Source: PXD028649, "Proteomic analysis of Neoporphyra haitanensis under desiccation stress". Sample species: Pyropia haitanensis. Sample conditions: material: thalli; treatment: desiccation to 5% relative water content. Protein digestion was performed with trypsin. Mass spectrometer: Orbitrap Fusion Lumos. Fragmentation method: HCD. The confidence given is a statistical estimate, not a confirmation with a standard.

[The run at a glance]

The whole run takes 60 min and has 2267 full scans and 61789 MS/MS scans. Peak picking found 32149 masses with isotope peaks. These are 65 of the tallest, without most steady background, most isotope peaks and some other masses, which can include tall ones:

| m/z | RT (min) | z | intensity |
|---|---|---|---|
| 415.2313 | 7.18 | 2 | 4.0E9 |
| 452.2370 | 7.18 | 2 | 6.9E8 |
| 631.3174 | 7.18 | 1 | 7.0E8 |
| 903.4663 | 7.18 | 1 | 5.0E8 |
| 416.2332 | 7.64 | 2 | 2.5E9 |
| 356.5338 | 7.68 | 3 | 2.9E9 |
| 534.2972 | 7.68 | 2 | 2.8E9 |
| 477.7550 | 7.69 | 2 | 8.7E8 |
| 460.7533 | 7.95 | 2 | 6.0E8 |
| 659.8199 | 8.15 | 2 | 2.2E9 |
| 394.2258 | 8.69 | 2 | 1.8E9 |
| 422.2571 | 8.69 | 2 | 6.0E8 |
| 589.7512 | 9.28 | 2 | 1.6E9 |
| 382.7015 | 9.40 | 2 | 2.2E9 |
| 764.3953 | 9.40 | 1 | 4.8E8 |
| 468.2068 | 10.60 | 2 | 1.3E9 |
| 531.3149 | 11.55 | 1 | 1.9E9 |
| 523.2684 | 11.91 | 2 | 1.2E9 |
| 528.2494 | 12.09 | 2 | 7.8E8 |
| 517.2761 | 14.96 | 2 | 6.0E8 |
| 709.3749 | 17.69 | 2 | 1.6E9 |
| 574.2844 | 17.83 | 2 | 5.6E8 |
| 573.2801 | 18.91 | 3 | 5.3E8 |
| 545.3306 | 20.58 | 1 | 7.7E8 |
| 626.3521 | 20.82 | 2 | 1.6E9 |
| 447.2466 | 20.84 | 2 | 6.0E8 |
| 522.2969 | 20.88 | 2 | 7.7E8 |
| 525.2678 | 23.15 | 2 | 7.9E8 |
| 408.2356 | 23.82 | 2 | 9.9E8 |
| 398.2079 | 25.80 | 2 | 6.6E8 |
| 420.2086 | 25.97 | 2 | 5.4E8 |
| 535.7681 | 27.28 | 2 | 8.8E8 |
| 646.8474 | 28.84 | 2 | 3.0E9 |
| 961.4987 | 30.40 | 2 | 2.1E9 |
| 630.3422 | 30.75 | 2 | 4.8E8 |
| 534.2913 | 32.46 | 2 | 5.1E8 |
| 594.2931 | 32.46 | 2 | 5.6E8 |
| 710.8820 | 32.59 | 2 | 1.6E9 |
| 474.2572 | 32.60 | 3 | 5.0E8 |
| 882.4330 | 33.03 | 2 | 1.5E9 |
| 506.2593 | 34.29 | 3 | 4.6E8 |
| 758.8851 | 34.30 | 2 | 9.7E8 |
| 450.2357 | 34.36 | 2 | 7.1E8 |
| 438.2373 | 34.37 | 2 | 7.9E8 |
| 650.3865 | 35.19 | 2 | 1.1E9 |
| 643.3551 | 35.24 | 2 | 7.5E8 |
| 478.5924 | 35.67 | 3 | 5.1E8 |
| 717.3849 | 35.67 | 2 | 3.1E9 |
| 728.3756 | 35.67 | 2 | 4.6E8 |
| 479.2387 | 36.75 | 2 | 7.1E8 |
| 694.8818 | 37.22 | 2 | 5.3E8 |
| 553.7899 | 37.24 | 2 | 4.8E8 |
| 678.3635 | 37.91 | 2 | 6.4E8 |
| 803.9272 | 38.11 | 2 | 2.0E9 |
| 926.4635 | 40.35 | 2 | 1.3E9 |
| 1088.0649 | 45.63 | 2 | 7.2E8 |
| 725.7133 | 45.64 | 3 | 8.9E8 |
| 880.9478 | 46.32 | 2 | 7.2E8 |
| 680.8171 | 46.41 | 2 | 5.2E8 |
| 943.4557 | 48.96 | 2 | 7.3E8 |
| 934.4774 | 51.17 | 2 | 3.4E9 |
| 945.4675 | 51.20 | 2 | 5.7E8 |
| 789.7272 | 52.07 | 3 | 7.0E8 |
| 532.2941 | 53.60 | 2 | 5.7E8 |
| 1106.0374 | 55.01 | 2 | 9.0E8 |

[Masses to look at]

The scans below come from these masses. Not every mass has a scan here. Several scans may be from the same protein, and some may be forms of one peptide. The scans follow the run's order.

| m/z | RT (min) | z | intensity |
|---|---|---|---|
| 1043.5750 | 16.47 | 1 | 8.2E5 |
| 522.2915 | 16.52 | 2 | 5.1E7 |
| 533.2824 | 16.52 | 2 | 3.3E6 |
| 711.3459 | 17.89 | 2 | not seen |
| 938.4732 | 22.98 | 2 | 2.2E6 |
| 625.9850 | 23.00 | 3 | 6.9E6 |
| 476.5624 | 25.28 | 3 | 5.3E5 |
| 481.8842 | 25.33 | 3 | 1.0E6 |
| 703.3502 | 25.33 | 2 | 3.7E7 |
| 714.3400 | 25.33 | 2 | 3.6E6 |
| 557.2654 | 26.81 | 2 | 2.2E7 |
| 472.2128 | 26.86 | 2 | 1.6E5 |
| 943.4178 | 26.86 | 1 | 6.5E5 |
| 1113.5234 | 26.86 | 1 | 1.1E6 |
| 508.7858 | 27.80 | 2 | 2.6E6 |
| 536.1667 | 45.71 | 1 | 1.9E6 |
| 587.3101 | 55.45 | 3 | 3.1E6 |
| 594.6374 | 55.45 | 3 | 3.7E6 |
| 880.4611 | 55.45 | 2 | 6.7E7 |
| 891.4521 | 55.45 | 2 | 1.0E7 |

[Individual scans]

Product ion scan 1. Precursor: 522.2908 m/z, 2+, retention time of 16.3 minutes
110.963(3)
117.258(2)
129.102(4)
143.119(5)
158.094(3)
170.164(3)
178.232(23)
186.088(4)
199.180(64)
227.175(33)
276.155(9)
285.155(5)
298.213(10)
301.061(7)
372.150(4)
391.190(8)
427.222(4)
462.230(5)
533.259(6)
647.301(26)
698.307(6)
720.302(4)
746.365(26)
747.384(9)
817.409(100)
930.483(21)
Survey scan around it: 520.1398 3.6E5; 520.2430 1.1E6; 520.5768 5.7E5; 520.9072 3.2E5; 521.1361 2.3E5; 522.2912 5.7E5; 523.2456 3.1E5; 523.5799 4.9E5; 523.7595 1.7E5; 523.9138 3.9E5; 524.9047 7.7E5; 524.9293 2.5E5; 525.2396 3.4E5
Assignments: {"276.155": "y2", "391.190": "y3", "533.259": "y5", "647.301": "y6", "746.365": "y7", "817.409": "y8", "930.483": "y9", "227.175": "b2", "298.213": "b3", "129.102": "y1-H2O", "199.180": "a2", "158.094": "int. NA-CO", "186.088": "int. NA", "285.155": "int. AVN", "372.150": "int. NAAD"}
First choice: ILAVNAADEK
Confidence: 99%
Source protein: Uncharacterized protein (I4F81_012472, A0ACC3CIR9, Pyropia yezoensis)

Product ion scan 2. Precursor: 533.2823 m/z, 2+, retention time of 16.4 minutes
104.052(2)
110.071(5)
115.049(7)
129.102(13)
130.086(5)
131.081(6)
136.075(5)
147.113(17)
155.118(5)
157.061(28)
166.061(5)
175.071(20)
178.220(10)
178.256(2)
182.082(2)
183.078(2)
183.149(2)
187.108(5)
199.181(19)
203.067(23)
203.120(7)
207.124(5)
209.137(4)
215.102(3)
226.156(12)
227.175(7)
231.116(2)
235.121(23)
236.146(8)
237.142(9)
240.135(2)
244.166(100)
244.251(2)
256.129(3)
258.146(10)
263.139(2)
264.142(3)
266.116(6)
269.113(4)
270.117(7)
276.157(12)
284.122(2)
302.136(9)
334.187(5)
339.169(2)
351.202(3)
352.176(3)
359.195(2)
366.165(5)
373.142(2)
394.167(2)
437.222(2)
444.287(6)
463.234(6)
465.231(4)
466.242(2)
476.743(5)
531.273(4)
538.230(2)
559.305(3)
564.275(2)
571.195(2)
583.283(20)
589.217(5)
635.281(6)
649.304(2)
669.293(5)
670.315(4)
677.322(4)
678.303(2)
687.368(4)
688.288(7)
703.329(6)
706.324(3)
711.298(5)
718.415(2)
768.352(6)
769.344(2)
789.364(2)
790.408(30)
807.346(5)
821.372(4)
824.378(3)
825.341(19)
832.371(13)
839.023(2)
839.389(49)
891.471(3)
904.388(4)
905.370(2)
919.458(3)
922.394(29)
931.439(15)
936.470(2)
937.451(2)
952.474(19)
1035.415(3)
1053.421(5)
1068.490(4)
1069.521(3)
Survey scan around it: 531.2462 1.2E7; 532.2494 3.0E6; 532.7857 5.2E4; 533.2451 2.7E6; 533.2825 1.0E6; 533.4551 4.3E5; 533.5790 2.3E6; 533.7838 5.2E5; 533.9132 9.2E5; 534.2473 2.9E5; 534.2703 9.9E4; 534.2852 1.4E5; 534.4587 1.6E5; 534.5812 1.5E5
Compared with scan 1, this peptide measures about 21.98 Da heavier. Recurring here: that scan's b2 and y2. Moved by the same mass: that scan's y6 to 669.293, y7 to 768.352, y8 to 839.389, y9 to 952.474.
Assignments: {"147.113": "y1", "276.157": "y2", "669.293": "y6", "768.352": "y7", "839.389": "y8", "952.474": "y9", "476.743": "y9^2+", "227.175": "b2", "790.408": "b8", "919.458": "b9", "129.102": "y1-H2O", "130.086": "y1-NH3", "258.146": "y2-H2O", "269.113": "y5-H2O^2+", "821.372": "y8-H2O", "199.181": "a2"}
First choice: ILAVNAADEK with a sodium ion in place of a proton (+21.982 Da) (unlocalised)
Confidence: 90%
Source protein: Uncharacterized protein (I4F81_012472, A0ACC3CIR9, Pyropia yezoensis)

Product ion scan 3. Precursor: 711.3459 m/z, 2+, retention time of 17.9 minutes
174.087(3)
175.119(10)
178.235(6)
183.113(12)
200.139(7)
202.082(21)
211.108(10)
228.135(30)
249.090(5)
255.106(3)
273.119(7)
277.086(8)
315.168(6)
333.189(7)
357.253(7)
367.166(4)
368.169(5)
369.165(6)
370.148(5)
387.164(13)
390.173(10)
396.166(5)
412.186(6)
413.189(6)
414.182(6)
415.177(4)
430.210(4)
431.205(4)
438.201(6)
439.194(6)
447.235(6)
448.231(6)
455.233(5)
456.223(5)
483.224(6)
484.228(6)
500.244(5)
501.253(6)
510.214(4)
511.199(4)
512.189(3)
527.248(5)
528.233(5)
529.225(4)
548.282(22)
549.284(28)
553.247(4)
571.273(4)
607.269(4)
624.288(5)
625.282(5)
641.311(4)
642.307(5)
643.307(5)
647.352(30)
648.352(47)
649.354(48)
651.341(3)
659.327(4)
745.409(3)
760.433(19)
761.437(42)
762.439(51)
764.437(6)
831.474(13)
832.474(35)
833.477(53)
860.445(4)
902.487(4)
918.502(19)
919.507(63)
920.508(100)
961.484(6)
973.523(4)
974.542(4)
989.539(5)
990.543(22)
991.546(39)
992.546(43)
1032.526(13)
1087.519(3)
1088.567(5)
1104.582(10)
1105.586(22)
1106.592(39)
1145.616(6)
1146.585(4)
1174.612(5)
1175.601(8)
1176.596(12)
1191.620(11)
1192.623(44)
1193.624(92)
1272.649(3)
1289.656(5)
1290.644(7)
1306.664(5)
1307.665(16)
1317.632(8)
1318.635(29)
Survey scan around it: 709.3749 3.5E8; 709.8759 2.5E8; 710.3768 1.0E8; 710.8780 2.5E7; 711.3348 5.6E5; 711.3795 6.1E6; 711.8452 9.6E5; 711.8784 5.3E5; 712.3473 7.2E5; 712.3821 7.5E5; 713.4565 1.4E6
Assignments: {"357.253": "y3", "745.409": "y7", "860.445": "y8", "961.484": "y9", "1032.526": "y10", "1145.616": "y11", "277.086": "b2", "390.173": "b3", "249.090": "a2"}
First choice: M(+15.99)EIATDEASTPIK
Confidence: 90%
Source protein: Uncharacterized protein (I4F81_012472, A0ACC3CIR9, Pyropia yezoensis)

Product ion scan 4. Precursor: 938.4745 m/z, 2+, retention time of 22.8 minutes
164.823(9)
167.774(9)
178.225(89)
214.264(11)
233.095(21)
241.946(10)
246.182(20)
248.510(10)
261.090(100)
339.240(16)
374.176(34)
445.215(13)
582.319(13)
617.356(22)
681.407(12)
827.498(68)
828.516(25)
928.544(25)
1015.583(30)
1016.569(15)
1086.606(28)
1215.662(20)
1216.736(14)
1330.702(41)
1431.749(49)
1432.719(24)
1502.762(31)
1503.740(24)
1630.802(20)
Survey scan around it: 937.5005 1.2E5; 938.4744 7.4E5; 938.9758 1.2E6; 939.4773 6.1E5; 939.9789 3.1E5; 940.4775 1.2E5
Assignments: {"246.182": "y2", "617.356": "y5", "827.498": "y7", "928.544": "y8", "1015.583": "y9", "1086.606": "y10", "1215.662": "y11", "1330.702": "y12", "1431.749": "y13", "1502.762": "y14", "261.090": "b2", "374.176": "b3", "445.215": "b4", "233.095": "a2", "339.240": "int. PIK"}
First choice: MEIATDEASTPIKQDVK
Confidence: 99%
Source protein: Uncharacterized protein (I4F81_012472, A0ACC3CIR9, Pyropia yezoensis)

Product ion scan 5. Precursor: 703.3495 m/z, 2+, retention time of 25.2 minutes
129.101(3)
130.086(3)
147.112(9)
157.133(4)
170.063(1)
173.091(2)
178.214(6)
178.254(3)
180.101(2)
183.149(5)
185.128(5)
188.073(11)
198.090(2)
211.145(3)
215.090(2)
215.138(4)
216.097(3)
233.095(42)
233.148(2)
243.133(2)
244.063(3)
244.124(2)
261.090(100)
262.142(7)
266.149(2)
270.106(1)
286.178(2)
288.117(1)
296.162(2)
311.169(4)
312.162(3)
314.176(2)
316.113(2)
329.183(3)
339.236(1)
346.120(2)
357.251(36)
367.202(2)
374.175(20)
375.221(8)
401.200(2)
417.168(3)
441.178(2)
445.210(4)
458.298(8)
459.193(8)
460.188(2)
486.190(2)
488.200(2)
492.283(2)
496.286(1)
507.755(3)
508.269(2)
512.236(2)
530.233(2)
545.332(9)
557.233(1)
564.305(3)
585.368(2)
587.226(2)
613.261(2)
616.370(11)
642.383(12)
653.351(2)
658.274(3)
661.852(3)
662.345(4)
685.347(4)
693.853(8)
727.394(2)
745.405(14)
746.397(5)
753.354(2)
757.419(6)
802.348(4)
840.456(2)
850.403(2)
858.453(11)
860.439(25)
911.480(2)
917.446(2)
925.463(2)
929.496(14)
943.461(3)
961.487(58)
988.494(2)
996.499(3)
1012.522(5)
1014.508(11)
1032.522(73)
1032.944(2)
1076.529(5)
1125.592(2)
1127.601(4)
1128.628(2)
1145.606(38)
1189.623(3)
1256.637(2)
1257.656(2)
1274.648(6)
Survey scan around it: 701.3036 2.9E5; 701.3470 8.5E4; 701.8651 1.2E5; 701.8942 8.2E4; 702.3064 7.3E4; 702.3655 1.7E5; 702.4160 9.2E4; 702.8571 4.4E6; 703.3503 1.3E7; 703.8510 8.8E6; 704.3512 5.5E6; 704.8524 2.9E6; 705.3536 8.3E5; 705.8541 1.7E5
Relative to scan 3, the neutral mass is about 15.99 Da lighter. Recurring here: that scan's y3, y7, y8, y9, y10 and y11. Moved by the same mass: scan 3's b2 to 261.090, b3 to 374.175.
Assignments: {"147.112": "y1", "357.251": "y3", "458.298": "y4", "545.332": "y5", "616.370": "y6", "745.405": "y7", "860.439": "y8", "961.487": "y9", "1032.522": "y10", "1145.606": "y11", "1274.648": "y12", "261.090": "b2", "374.175": "b3", "445.210": "b4", "129.101": "y1-H2O", "130.086": "y1-NH3", "727.394": "y7-H2O", "1014.508": "y10-H2O", "507.755": "y10-H2O^2+", "1127.601": "y11-H2O", "564.305": "y11-H2O^2+", "1256.637": "y12-H2O", "233.095": "a2", "157.133": "int. IA-CO", "173.091": "int. AT", "183.149": "int. PI-CO", "185.128": "int. IA", "211.145": "int. PI", "215.138": "int. EI-CO", "243.133": "int. EI", "286.178": "int. IAT", "316.113": "int. DEA"}
First choice: MEIATDEASTPIK
Confidence: 99%
Source protein: Uncharacterized protein (I4F81_012472, A0ACC3CIR9, Pyropia yezoensis)

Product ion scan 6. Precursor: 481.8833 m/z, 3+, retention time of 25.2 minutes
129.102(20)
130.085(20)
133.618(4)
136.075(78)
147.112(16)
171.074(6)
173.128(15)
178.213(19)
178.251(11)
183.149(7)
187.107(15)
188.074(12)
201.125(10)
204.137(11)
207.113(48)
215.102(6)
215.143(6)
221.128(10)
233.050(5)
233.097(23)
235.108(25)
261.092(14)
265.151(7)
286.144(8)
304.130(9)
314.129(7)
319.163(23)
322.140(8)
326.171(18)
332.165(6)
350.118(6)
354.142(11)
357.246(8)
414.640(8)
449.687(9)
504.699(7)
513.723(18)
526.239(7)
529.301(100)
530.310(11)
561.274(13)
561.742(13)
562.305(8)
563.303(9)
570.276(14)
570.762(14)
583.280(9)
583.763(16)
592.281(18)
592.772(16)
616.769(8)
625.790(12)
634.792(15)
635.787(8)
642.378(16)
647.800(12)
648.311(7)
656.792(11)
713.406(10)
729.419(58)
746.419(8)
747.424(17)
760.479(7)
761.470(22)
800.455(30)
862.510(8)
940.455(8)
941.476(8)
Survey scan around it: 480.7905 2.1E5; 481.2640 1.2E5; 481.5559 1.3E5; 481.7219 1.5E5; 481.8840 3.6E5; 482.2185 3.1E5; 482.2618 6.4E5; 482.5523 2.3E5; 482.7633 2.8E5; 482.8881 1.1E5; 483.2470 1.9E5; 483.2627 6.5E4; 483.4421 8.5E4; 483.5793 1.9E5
Assignments: {"147.112": "y1", "357.246": "y3", "449.687": "y8^2+", "592.281": "y11^2+", "656.792": "y12^2+", "261.092": "b2", "129.102": "y1-H2O", "130.085": "y1-NH3", "583.280": "y11-H2O^2+", "583.763": "y11-NH3^2+", "647.800": "y12-H2O^2+", "233.097": "a2"}
First choice: MEIATDEASTPIK plus a calcium ion in place of two protons (+37.947 Da), site not determined
Confidence: 40%
Source protein: Uncharacterized protein (I4F81_012472, A0ACC3CIR9, Pyropia yezoensis), if the peptide is right

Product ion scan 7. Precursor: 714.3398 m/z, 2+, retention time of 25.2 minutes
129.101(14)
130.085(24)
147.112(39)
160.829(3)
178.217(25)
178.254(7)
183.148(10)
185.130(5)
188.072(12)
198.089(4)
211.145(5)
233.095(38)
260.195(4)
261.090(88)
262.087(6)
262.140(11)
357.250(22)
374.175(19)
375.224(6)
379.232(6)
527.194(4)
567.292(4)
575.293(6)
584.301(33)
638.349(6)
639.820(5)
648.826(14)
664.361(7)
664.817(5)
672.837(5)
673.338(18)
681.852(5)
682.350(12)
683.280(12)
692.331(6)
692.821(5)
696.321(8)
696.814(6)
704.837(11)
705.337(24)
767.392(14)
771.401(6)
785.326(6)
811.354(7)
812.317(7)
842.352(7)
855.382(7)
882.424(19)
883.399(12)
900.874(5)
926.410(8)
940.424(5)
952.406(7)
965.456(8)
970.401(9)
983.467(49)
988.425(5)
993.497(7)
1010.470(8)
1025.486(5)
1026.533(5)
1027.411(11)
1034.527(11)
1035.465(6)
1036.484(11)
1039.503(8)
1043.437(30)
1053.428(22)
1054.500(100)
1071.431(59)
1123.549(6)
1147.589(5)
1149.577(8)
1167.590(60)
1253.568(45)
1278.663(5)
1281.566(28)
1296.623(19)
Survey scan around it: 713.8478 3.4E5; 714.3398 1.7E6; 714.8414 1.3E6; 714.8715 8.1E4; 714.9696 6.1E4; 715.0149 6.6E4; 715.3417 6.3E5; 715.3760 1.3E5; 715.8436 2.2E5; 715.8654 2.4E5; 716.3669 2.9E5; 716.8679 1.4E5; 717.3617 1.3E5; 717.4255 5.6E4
Compared with scan 5, the neutral mass is about 21.98 Da heavier. Shared peaks include scan 5's b2, b3, y1 and y3. Moved by the same mass: scan 5's y7 to 767.392, y8 to 882.424, y9 to 983.467, y10 to 1054.500, y11 to 1167.590.
Assignments: {"147.112": "y1", "260.195": "y2", "357.250": "y3", "767.392": "y7", "882.424": "y8", "983.467": "y9", "1054.500": "y10", "1167.590": "y11", "584.301": "y11^2+", "1296.623": "y12", "648.826": "y12^2+", "261.090": "b2", "374.175": "b3", "812.317": "b7", "1071.431": "b10", "1281.566": "b12", "129.101": "y1-H2O", "130.085": "y1-NH3", "965.456": "y9-H2O", "1036.484": "y10-H2O", "1149.577": "y11-H2O", "575.293": "y11-H2O^2+", "639.820": "y12-H2O^2+", "1053.428": "b10-H2O", "233.095": "a2", "1043.437": "a10", "1253.568": "a12", "705.337": "precursor-H2O^2+", "183.148": "int. PI-CO", "185.130": "int. IA", "211.145": "int. PI"}
First choice: MEIATDEASTPIK and a sodium ion in place of a proton (+21.982 Da), position not fixed by the fragments
Confidence: 90%
Source protein: Uncharacterized protein (I4F81_012472, A0ACC3CIR9, Pyropia yezoensis)

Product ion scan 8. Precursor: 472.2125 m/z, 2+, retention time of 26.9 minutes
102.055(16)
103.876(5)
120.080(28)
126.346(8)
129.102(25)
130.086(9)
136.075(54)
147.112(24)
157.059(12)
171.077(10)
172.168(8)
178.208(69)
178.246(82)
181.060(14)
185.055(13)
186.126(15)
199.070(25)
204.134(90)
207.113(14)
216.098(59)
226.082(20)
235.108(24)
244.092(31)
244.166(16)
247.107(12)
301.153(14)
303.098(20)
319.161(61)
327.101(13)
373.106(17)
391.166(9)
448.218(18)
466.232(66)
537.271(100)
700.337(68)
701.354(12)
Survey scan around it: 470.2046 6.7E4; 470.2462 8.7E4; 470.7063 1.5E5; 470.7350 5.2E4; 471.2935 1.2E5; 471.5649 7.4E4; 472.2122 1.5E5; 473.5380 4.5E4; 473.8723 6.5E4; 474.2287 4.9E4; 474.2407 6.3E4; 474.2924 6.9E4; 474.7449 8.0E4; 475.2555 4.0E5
Assignments: {"147.112": "y1", "204.134": "y2", "319.161": "y3", "466.232": "y4", "537.271": "y5", "700.337": "y6", "244.092": "b2", "129.102": "y1-H2O", "130.086": "y1-NH3", "301.153": "y3-H2O", "448.218": "y4-H2O", "226.082": "b2-H2O", "216.098": "a2", "207.113": "int. YA-CO", "235.108": "int. YA", "102.055": "imm E", "120.080": "imm F", "136.075": "imm Y"}
First choice: NEYAFDGK
Confidence: 99%
Source protein: Uncharacterized protein (I4F81_012472, A0ACC3CIR9, Pyropia yezoensis)

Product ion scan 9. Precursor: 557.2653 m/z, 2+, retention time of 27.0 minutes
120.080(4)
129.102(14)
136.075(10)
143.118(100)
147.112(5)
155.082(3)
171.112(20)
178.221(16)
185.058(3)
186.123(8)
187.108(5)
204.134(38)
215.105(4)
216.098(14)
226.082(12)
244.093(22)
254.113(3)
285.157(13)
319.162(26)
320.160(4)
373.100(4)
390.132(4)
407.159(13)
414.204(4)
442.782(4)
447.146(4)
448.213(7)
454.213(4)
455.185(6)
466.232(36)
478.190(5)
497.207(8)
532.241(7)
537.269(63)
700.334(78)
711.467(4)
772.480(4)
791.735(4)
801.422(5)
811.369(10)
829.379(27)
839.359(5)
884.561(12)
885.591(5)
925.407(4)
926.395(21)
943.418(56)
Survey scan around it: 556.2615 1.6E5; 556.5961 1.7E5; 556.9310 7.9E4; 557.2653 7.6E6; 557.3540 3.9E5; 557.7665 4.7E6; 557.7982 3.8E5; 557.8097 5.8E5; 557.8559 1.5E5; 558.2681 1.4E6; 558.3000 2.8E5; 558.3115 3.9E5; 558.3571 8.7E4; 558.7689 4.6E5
Relative to scan 8, this peptide measures about 170.11 Da heavier. The peaks in common include that scan's y1, y2, y3, y4, y5 and y6. Moved by the same mass: scan 8's b2 to 414.204 (b4 here).
Assignments: {"147.112": "y1", "204.134": "y2", "319.162": "y3", "466.232": "y4", "537.269": "y5", "700.334": "y6", "829.379": "y7", "943.418": "y8", "171.112": "b2", "285.157": "b3", "414.204": "b4", "129.102": "y1-H2O", "186.123": "y2-H2O", "187.108": "y2-NH3", "811.369": "y7-H2O", "925.407": "y8-H2O", "926.395": "y8-NH3", "143.118": "a2", "216.098": "int. NE-CO", "226.082": "int. NE-H2O", "244.093": "int. NE", "407.159": "int. NEY", "497.207": "int. YAFD", "120.080": "imm F", "136.075": "imm Y"}
First choice: GLNEYAFDGK
Confidence: 99%
Source protein: Uncharacterized protein (I4F81_012472, A0ACC3CIR9, Pyropia yezoensis)

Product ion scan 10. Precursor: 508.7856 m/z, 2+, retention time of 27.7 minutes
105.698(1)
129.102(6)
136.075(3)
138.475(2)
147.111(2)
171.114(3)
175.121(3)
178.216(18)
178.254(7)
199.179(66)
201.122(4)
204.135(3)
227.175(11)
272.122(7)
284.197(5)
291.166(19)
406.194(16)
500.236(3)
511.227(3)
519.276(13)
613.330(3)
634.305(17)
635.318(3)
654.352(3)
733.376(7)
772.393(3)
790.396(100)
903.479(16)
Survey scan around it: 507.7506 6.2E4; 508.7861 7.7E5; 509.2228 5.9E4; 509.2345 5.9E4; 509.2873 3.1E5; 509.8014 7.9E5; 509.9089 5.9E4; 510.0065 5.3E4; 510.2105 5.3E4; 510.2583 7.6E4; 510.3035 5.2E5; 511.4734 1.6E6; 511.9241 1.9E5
Assignments: {"147.111": "y1", "204.135": "y2", "291.166": "y3", "406.194": "y4", "519.276": "y5", "634.305": "y6", "733.376": "y7", "790.396": "y8", "903.479": "y9", "227.175": "b2", "284.197": "b3", "129.102": "y1-H2O", "199.179": "a2", "171.114": "int. IG", "272.122": "int. GVD"}
First choice: IIGVDIDSGK
Confidence: 99%
Source protein: Uncharacterized protein (I4F81_011868, A0ACC3CHY9, Pyropia yezoensis)

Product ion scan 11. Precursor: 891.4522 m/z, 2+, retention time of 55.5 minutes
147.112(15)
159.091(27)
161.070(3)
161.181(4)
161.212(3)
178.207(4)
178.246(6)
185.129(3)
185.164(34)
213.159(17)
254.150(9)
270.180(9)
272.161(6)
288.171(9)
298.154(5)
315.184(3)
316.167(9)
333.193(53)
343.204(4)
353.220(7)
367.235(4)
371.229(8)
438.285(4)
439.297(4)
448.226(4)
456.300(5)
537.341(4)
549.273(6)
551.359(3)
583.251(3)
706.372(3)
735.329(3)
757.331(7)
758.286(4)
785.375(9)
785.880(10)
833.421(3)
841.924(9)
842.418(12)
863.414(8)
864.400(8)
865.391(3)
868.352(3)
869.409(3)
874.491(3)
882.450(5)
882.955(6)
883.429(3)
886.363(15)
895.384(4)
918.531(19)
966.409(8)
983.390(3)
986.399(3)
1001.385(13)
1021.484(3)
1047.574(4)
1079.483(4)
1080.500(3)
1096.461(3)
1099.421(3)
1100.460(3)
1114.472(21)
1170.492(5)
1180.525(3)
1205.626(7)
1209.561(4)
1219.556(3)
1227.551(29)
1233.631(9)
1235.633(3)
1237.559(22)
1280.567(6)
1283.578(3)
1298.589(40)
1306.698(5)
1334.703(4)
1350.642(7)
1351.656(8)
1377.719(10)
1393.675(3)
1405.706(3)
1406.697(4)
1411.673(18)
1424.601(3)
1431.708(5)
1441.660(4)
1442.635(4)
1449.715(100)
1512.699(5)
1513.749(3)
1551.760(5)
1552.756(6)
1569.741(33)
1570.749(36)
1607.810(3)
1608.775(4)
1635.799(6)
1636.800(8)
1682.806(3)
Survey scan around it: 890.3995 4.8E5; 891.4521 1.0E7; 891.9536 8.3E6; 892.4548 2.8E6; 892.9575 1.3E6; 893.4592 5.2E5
Assignments: {"147.112": "y1", "333.193": "y2", "448.226": "y3", "549.273": "y4", "735.329": "y6", "886.363": "y7", "1001.385": "y8", "1114.472": "y9", "1227.551": "y10", "1298.589": "y11", "1411.673": "y12", "1512.699": "y13", "1569.741": "y14", "785.375": "y14^2+", "1682.806": "y15", "841.924": "y15^2+", "213.159": "b2", "270.180": "b3", "371.229": "b4", "1047.574": "b10", "1233.631": "b12", "1334.703": "b13", "1449.715": "b14", "1635.799": "b15", "315.184": "y2-H2O", "316.167": "y2-NH3", "868.352": "y7-H2O", "983.390": "y8-H2O", "1096.461": "y9-H2O", "1209.561": "y10-H2O", "1280.567": "y11-H2O", "1393.675": "y12-H2O", "1551.760": "y14-H2O", "353.220": "b4-H2O", "537.341": "b6-H2O", "1431.708": "b14-H2O", "185.164": "a2", "882.450": "precursor-H2O^2+", "882.955": "precursor-NH3^2+", "185.129": "int. LA", "254.150": "int. LGT-H2O", "272.161": "int. LGT", "159.091": "imm W", "785.880": "y14^2+ isotope", "842.418": "y15^2+ isotope", "1552.756": "y14-H2O isotope", "1570.749": "y14 isotope", "1636.800": "b15 isotope"}
First choice: VLGTLALLDEGETDWK plus a sodium ion in place of a proton (+21.982 Da), site not determined
Confidence: 90%
Source protein: Uncharacterized protein (I4F81_012472, A0ACC3CIR9, Pyropia yezoensis)

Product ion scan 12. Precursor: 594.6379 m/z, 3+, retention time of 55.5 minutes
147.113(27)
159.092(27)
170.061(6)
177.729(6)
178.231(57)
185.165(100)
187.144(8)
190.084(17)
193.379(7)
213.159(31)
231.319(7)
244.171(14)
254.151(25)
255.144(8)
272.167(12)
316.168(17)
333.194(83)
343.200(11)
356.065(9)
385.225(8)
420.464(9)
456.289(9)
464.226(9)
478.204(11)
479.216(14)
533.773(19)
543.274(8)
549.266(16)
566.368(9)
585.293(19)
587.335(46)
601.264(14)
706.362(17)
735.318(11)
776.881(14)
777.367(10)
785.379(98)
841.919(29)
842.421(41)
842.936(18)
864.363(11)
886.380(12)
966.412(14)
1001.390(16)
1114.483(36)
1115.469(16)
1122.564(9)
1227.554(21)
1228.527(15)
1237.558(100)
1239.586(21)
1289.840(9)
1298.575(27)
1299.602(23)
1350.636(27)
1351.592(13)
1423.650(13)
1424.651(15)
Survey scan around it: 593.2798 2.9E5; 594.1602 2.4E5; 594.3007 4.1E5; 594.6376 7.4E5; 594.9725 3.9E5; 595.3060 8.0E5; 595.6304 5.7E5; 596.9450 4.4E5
Same neutral mass as scan 11, at another charge and at about the same time. A modification may sit on another residue here, which would move the fragments between the two sites. The peaks in common include scan 11's y4, y6, y8, y9, y10, y11, y14^2+ and y15^2+.
Assignments: {"147.113": "y1", "333.194": "y2", "549.266": "y4", "735.318": "y6", "864.363": "y7", "1001.390": "y8", "1114.483": "y9", "1227.554": "y10", "1298.575": "y11", "785.379": "y14^2+", "841.919": "y15^2+", "213.159": "b2", "316.168": "y2-NH3", "185.165": "a2", "343.200": "int. GTLA", "159.092": "imm W", "842.421": "y15^2+ isotope"}
First choice: VLGTLALLDEGETDWK plus a sodium ion in place of a proton (+21.982 Da), site not determined
Confidence: 90%
Source protein: Uncharacterized protein (I4F81_012472, A0ACC3CIR9, Pyropia yezoensis)

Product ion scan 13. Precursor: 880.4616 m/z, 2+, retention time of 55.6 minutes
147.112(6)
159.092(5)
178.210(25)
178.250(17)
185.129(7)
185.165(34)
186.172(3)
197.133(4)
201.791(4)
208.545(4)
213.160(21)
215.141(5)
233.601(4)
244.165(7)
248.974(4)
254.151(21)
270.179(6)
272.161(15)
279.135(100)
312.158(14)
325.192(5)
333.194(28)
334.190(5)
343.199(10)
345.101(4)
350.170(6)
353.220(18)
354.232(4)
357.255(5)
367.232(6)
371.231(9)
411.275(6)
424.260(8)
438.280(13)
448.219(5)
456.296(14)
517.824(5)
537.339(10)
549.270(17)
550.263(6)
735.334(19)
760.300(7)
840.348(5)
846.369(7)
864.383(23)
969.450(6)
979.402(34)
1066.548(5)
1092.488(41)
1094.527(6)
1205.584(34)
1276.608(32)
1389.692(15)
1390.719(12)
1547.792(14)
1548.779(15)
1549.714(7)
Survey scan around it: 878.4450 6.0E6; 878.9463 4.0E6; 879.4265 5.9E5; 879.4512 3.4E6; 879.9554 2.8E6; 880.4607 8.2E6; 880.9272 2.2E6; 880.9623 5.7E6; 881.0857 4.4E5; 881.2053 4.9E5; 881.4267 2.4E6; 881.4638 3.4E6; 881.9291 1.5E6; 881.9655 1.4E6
Relative to scan 11, the neutral mass is about 21.98 Da lighter. The peaks in common include that scan's b2, b3, b4, y1, y2, y3, y4 and y6. Moved by the same mass: that scan's y7 to 864.383, y8 to 979.402, y9 to 1092.488, y10 to 1205.584, y11 to 1276.608.
Assignments: {"147.112": "y1", "333.194": "y2", "448.219": "y3", "549.270": "y4", "735.334": "y6", "864.383": "y7", "979.402": "y8", "1092.488": "y9", "1205.584": "y10", "1276.608": "y11", "1389.692": "y12", "213.160": "b2", "270.179": "b3", "371.231": "b4", "846.369": "y7-H2O", "353.220": "b4-H2O", "537.339": "b6-H2O", "185.165": "a2", "185.129": "int. LA", "215.141": "int. TL", "254.151": "int. LGT-H2O", "272.161": "int. LGT", "343.199": "int. GTLA", "159.092": "imm W"}
First choice: VLGTLALLDEGETDWK
Confidence: 99%
Source protein: Uncharacterized protein (I4F81_012472, A0ACC3CIR9, Pyropia yezoensis)

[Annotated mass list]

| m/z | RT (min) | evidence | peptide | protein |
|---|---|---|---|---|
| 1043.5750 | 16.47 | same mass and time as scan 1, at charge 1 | ILAVNAADEK | Uncharacterized protein (A0ACC3CIR9) |
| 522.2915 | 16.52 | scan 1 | ILAVNAADEK | Uncharacterized protein (A0ACC3CIR9) |
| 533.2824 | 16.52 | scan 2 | ILAVNAADEK and a sodium ion in place of a proton (+21.982 Da), position not fixed by the fragments | Uncharacterized protein (A0ACC3CIR9) |
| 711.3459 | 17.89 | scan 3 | M(+15.99)EIATDEASTPIK | Uncharacterized protein (A0ACC3CIR9) |
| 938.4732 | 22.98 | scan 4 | MEIATDEASTPIKQDVK | Uncharacterized protein (A0ACC3CIR9) |
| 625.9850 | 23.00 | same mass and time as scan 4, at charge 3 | MEIATDEASTPIKQDVK | Uncharacterized protein (A0ACC3CIR9) |
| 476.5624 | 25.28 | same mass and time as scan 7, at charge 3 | MEIATDEASTPIK with a sodium ion in place of a proton (+21.982 Da); the site is not settled | Uncharacterized protein (A0ACC3CIR9) |
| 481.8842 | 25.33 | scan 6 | MEIATDEASTPIK and a calcium ion in place of two protons (+37.947 Da), position not fixed by the fragments (only a guess) | Uncharacterized protein (A0ACC3CIR9), if the peptide is right |
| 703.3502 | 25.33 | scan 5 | MEIATDEASTPIK | Uncharacterized protein (A0ACC3CIR9) |
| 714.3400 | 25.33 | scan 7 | MEIATDEASTPIK + a sodium ion in place of a proton (+21.982 Da) (site open) | Uncharacterized protein (A0ACC3CIR9) |
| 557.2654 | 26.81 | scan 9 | GLNEYAFDGK | Uncharacterized protein (A0ACC3CIR9) |
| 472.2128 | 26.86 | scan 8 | NEYAFDGK | Uncharacterized protein (A0ACC3CIR9) |
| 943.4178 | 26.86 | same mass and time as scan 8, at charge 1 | NEYAFDGK | Uncharacterized protein (A0ACC3CIR9) |
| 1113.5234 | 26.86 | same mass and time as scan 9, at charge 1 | GLNEYAFDGK | Uncharacterized protein (A0ACC3CIR9) |
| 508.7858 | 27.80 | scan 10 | IIGVDIDSGK | Uncharacterized protein (A0ACC3CHY9) |
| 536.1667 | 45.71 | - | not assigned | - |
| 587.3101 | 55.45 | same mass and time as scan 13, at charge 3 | VLGTLALLDEGETDWK | Uncharacterized protein (A0ACC3CIR9) |
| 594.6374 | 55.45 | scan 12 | VLGTLALLDEGETDWK, carrying a sodium ion in place of a proton (+21.982 Da) at an undetermined site | Uncharacterized protein (A0ACC3CIR9) |
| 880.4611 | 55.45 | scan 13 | VLGTLALLDEGETDWK | Uncharacterized protein (A0ACC3CIR9) |
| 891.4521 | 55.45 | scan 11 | VLGTLALLDEGETDWK and a sodium ion in place of a proton (+21.982 Da), position not fixed by the fragments | Uncharacterized protein (A0ACC3CIR9) |

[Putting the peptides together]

- Scans 1, 2, 3, 4, 5, 7, 8, 9, 11, 12 and 13: 6 peptides of Uncharacterized protein (I4F81_012472, A0ACC3CIR9, Pyropia yezoensis). These scans cover residues 128-144, 206-231 and 266-275 of its 310 residues. Scan 6 may belong here too.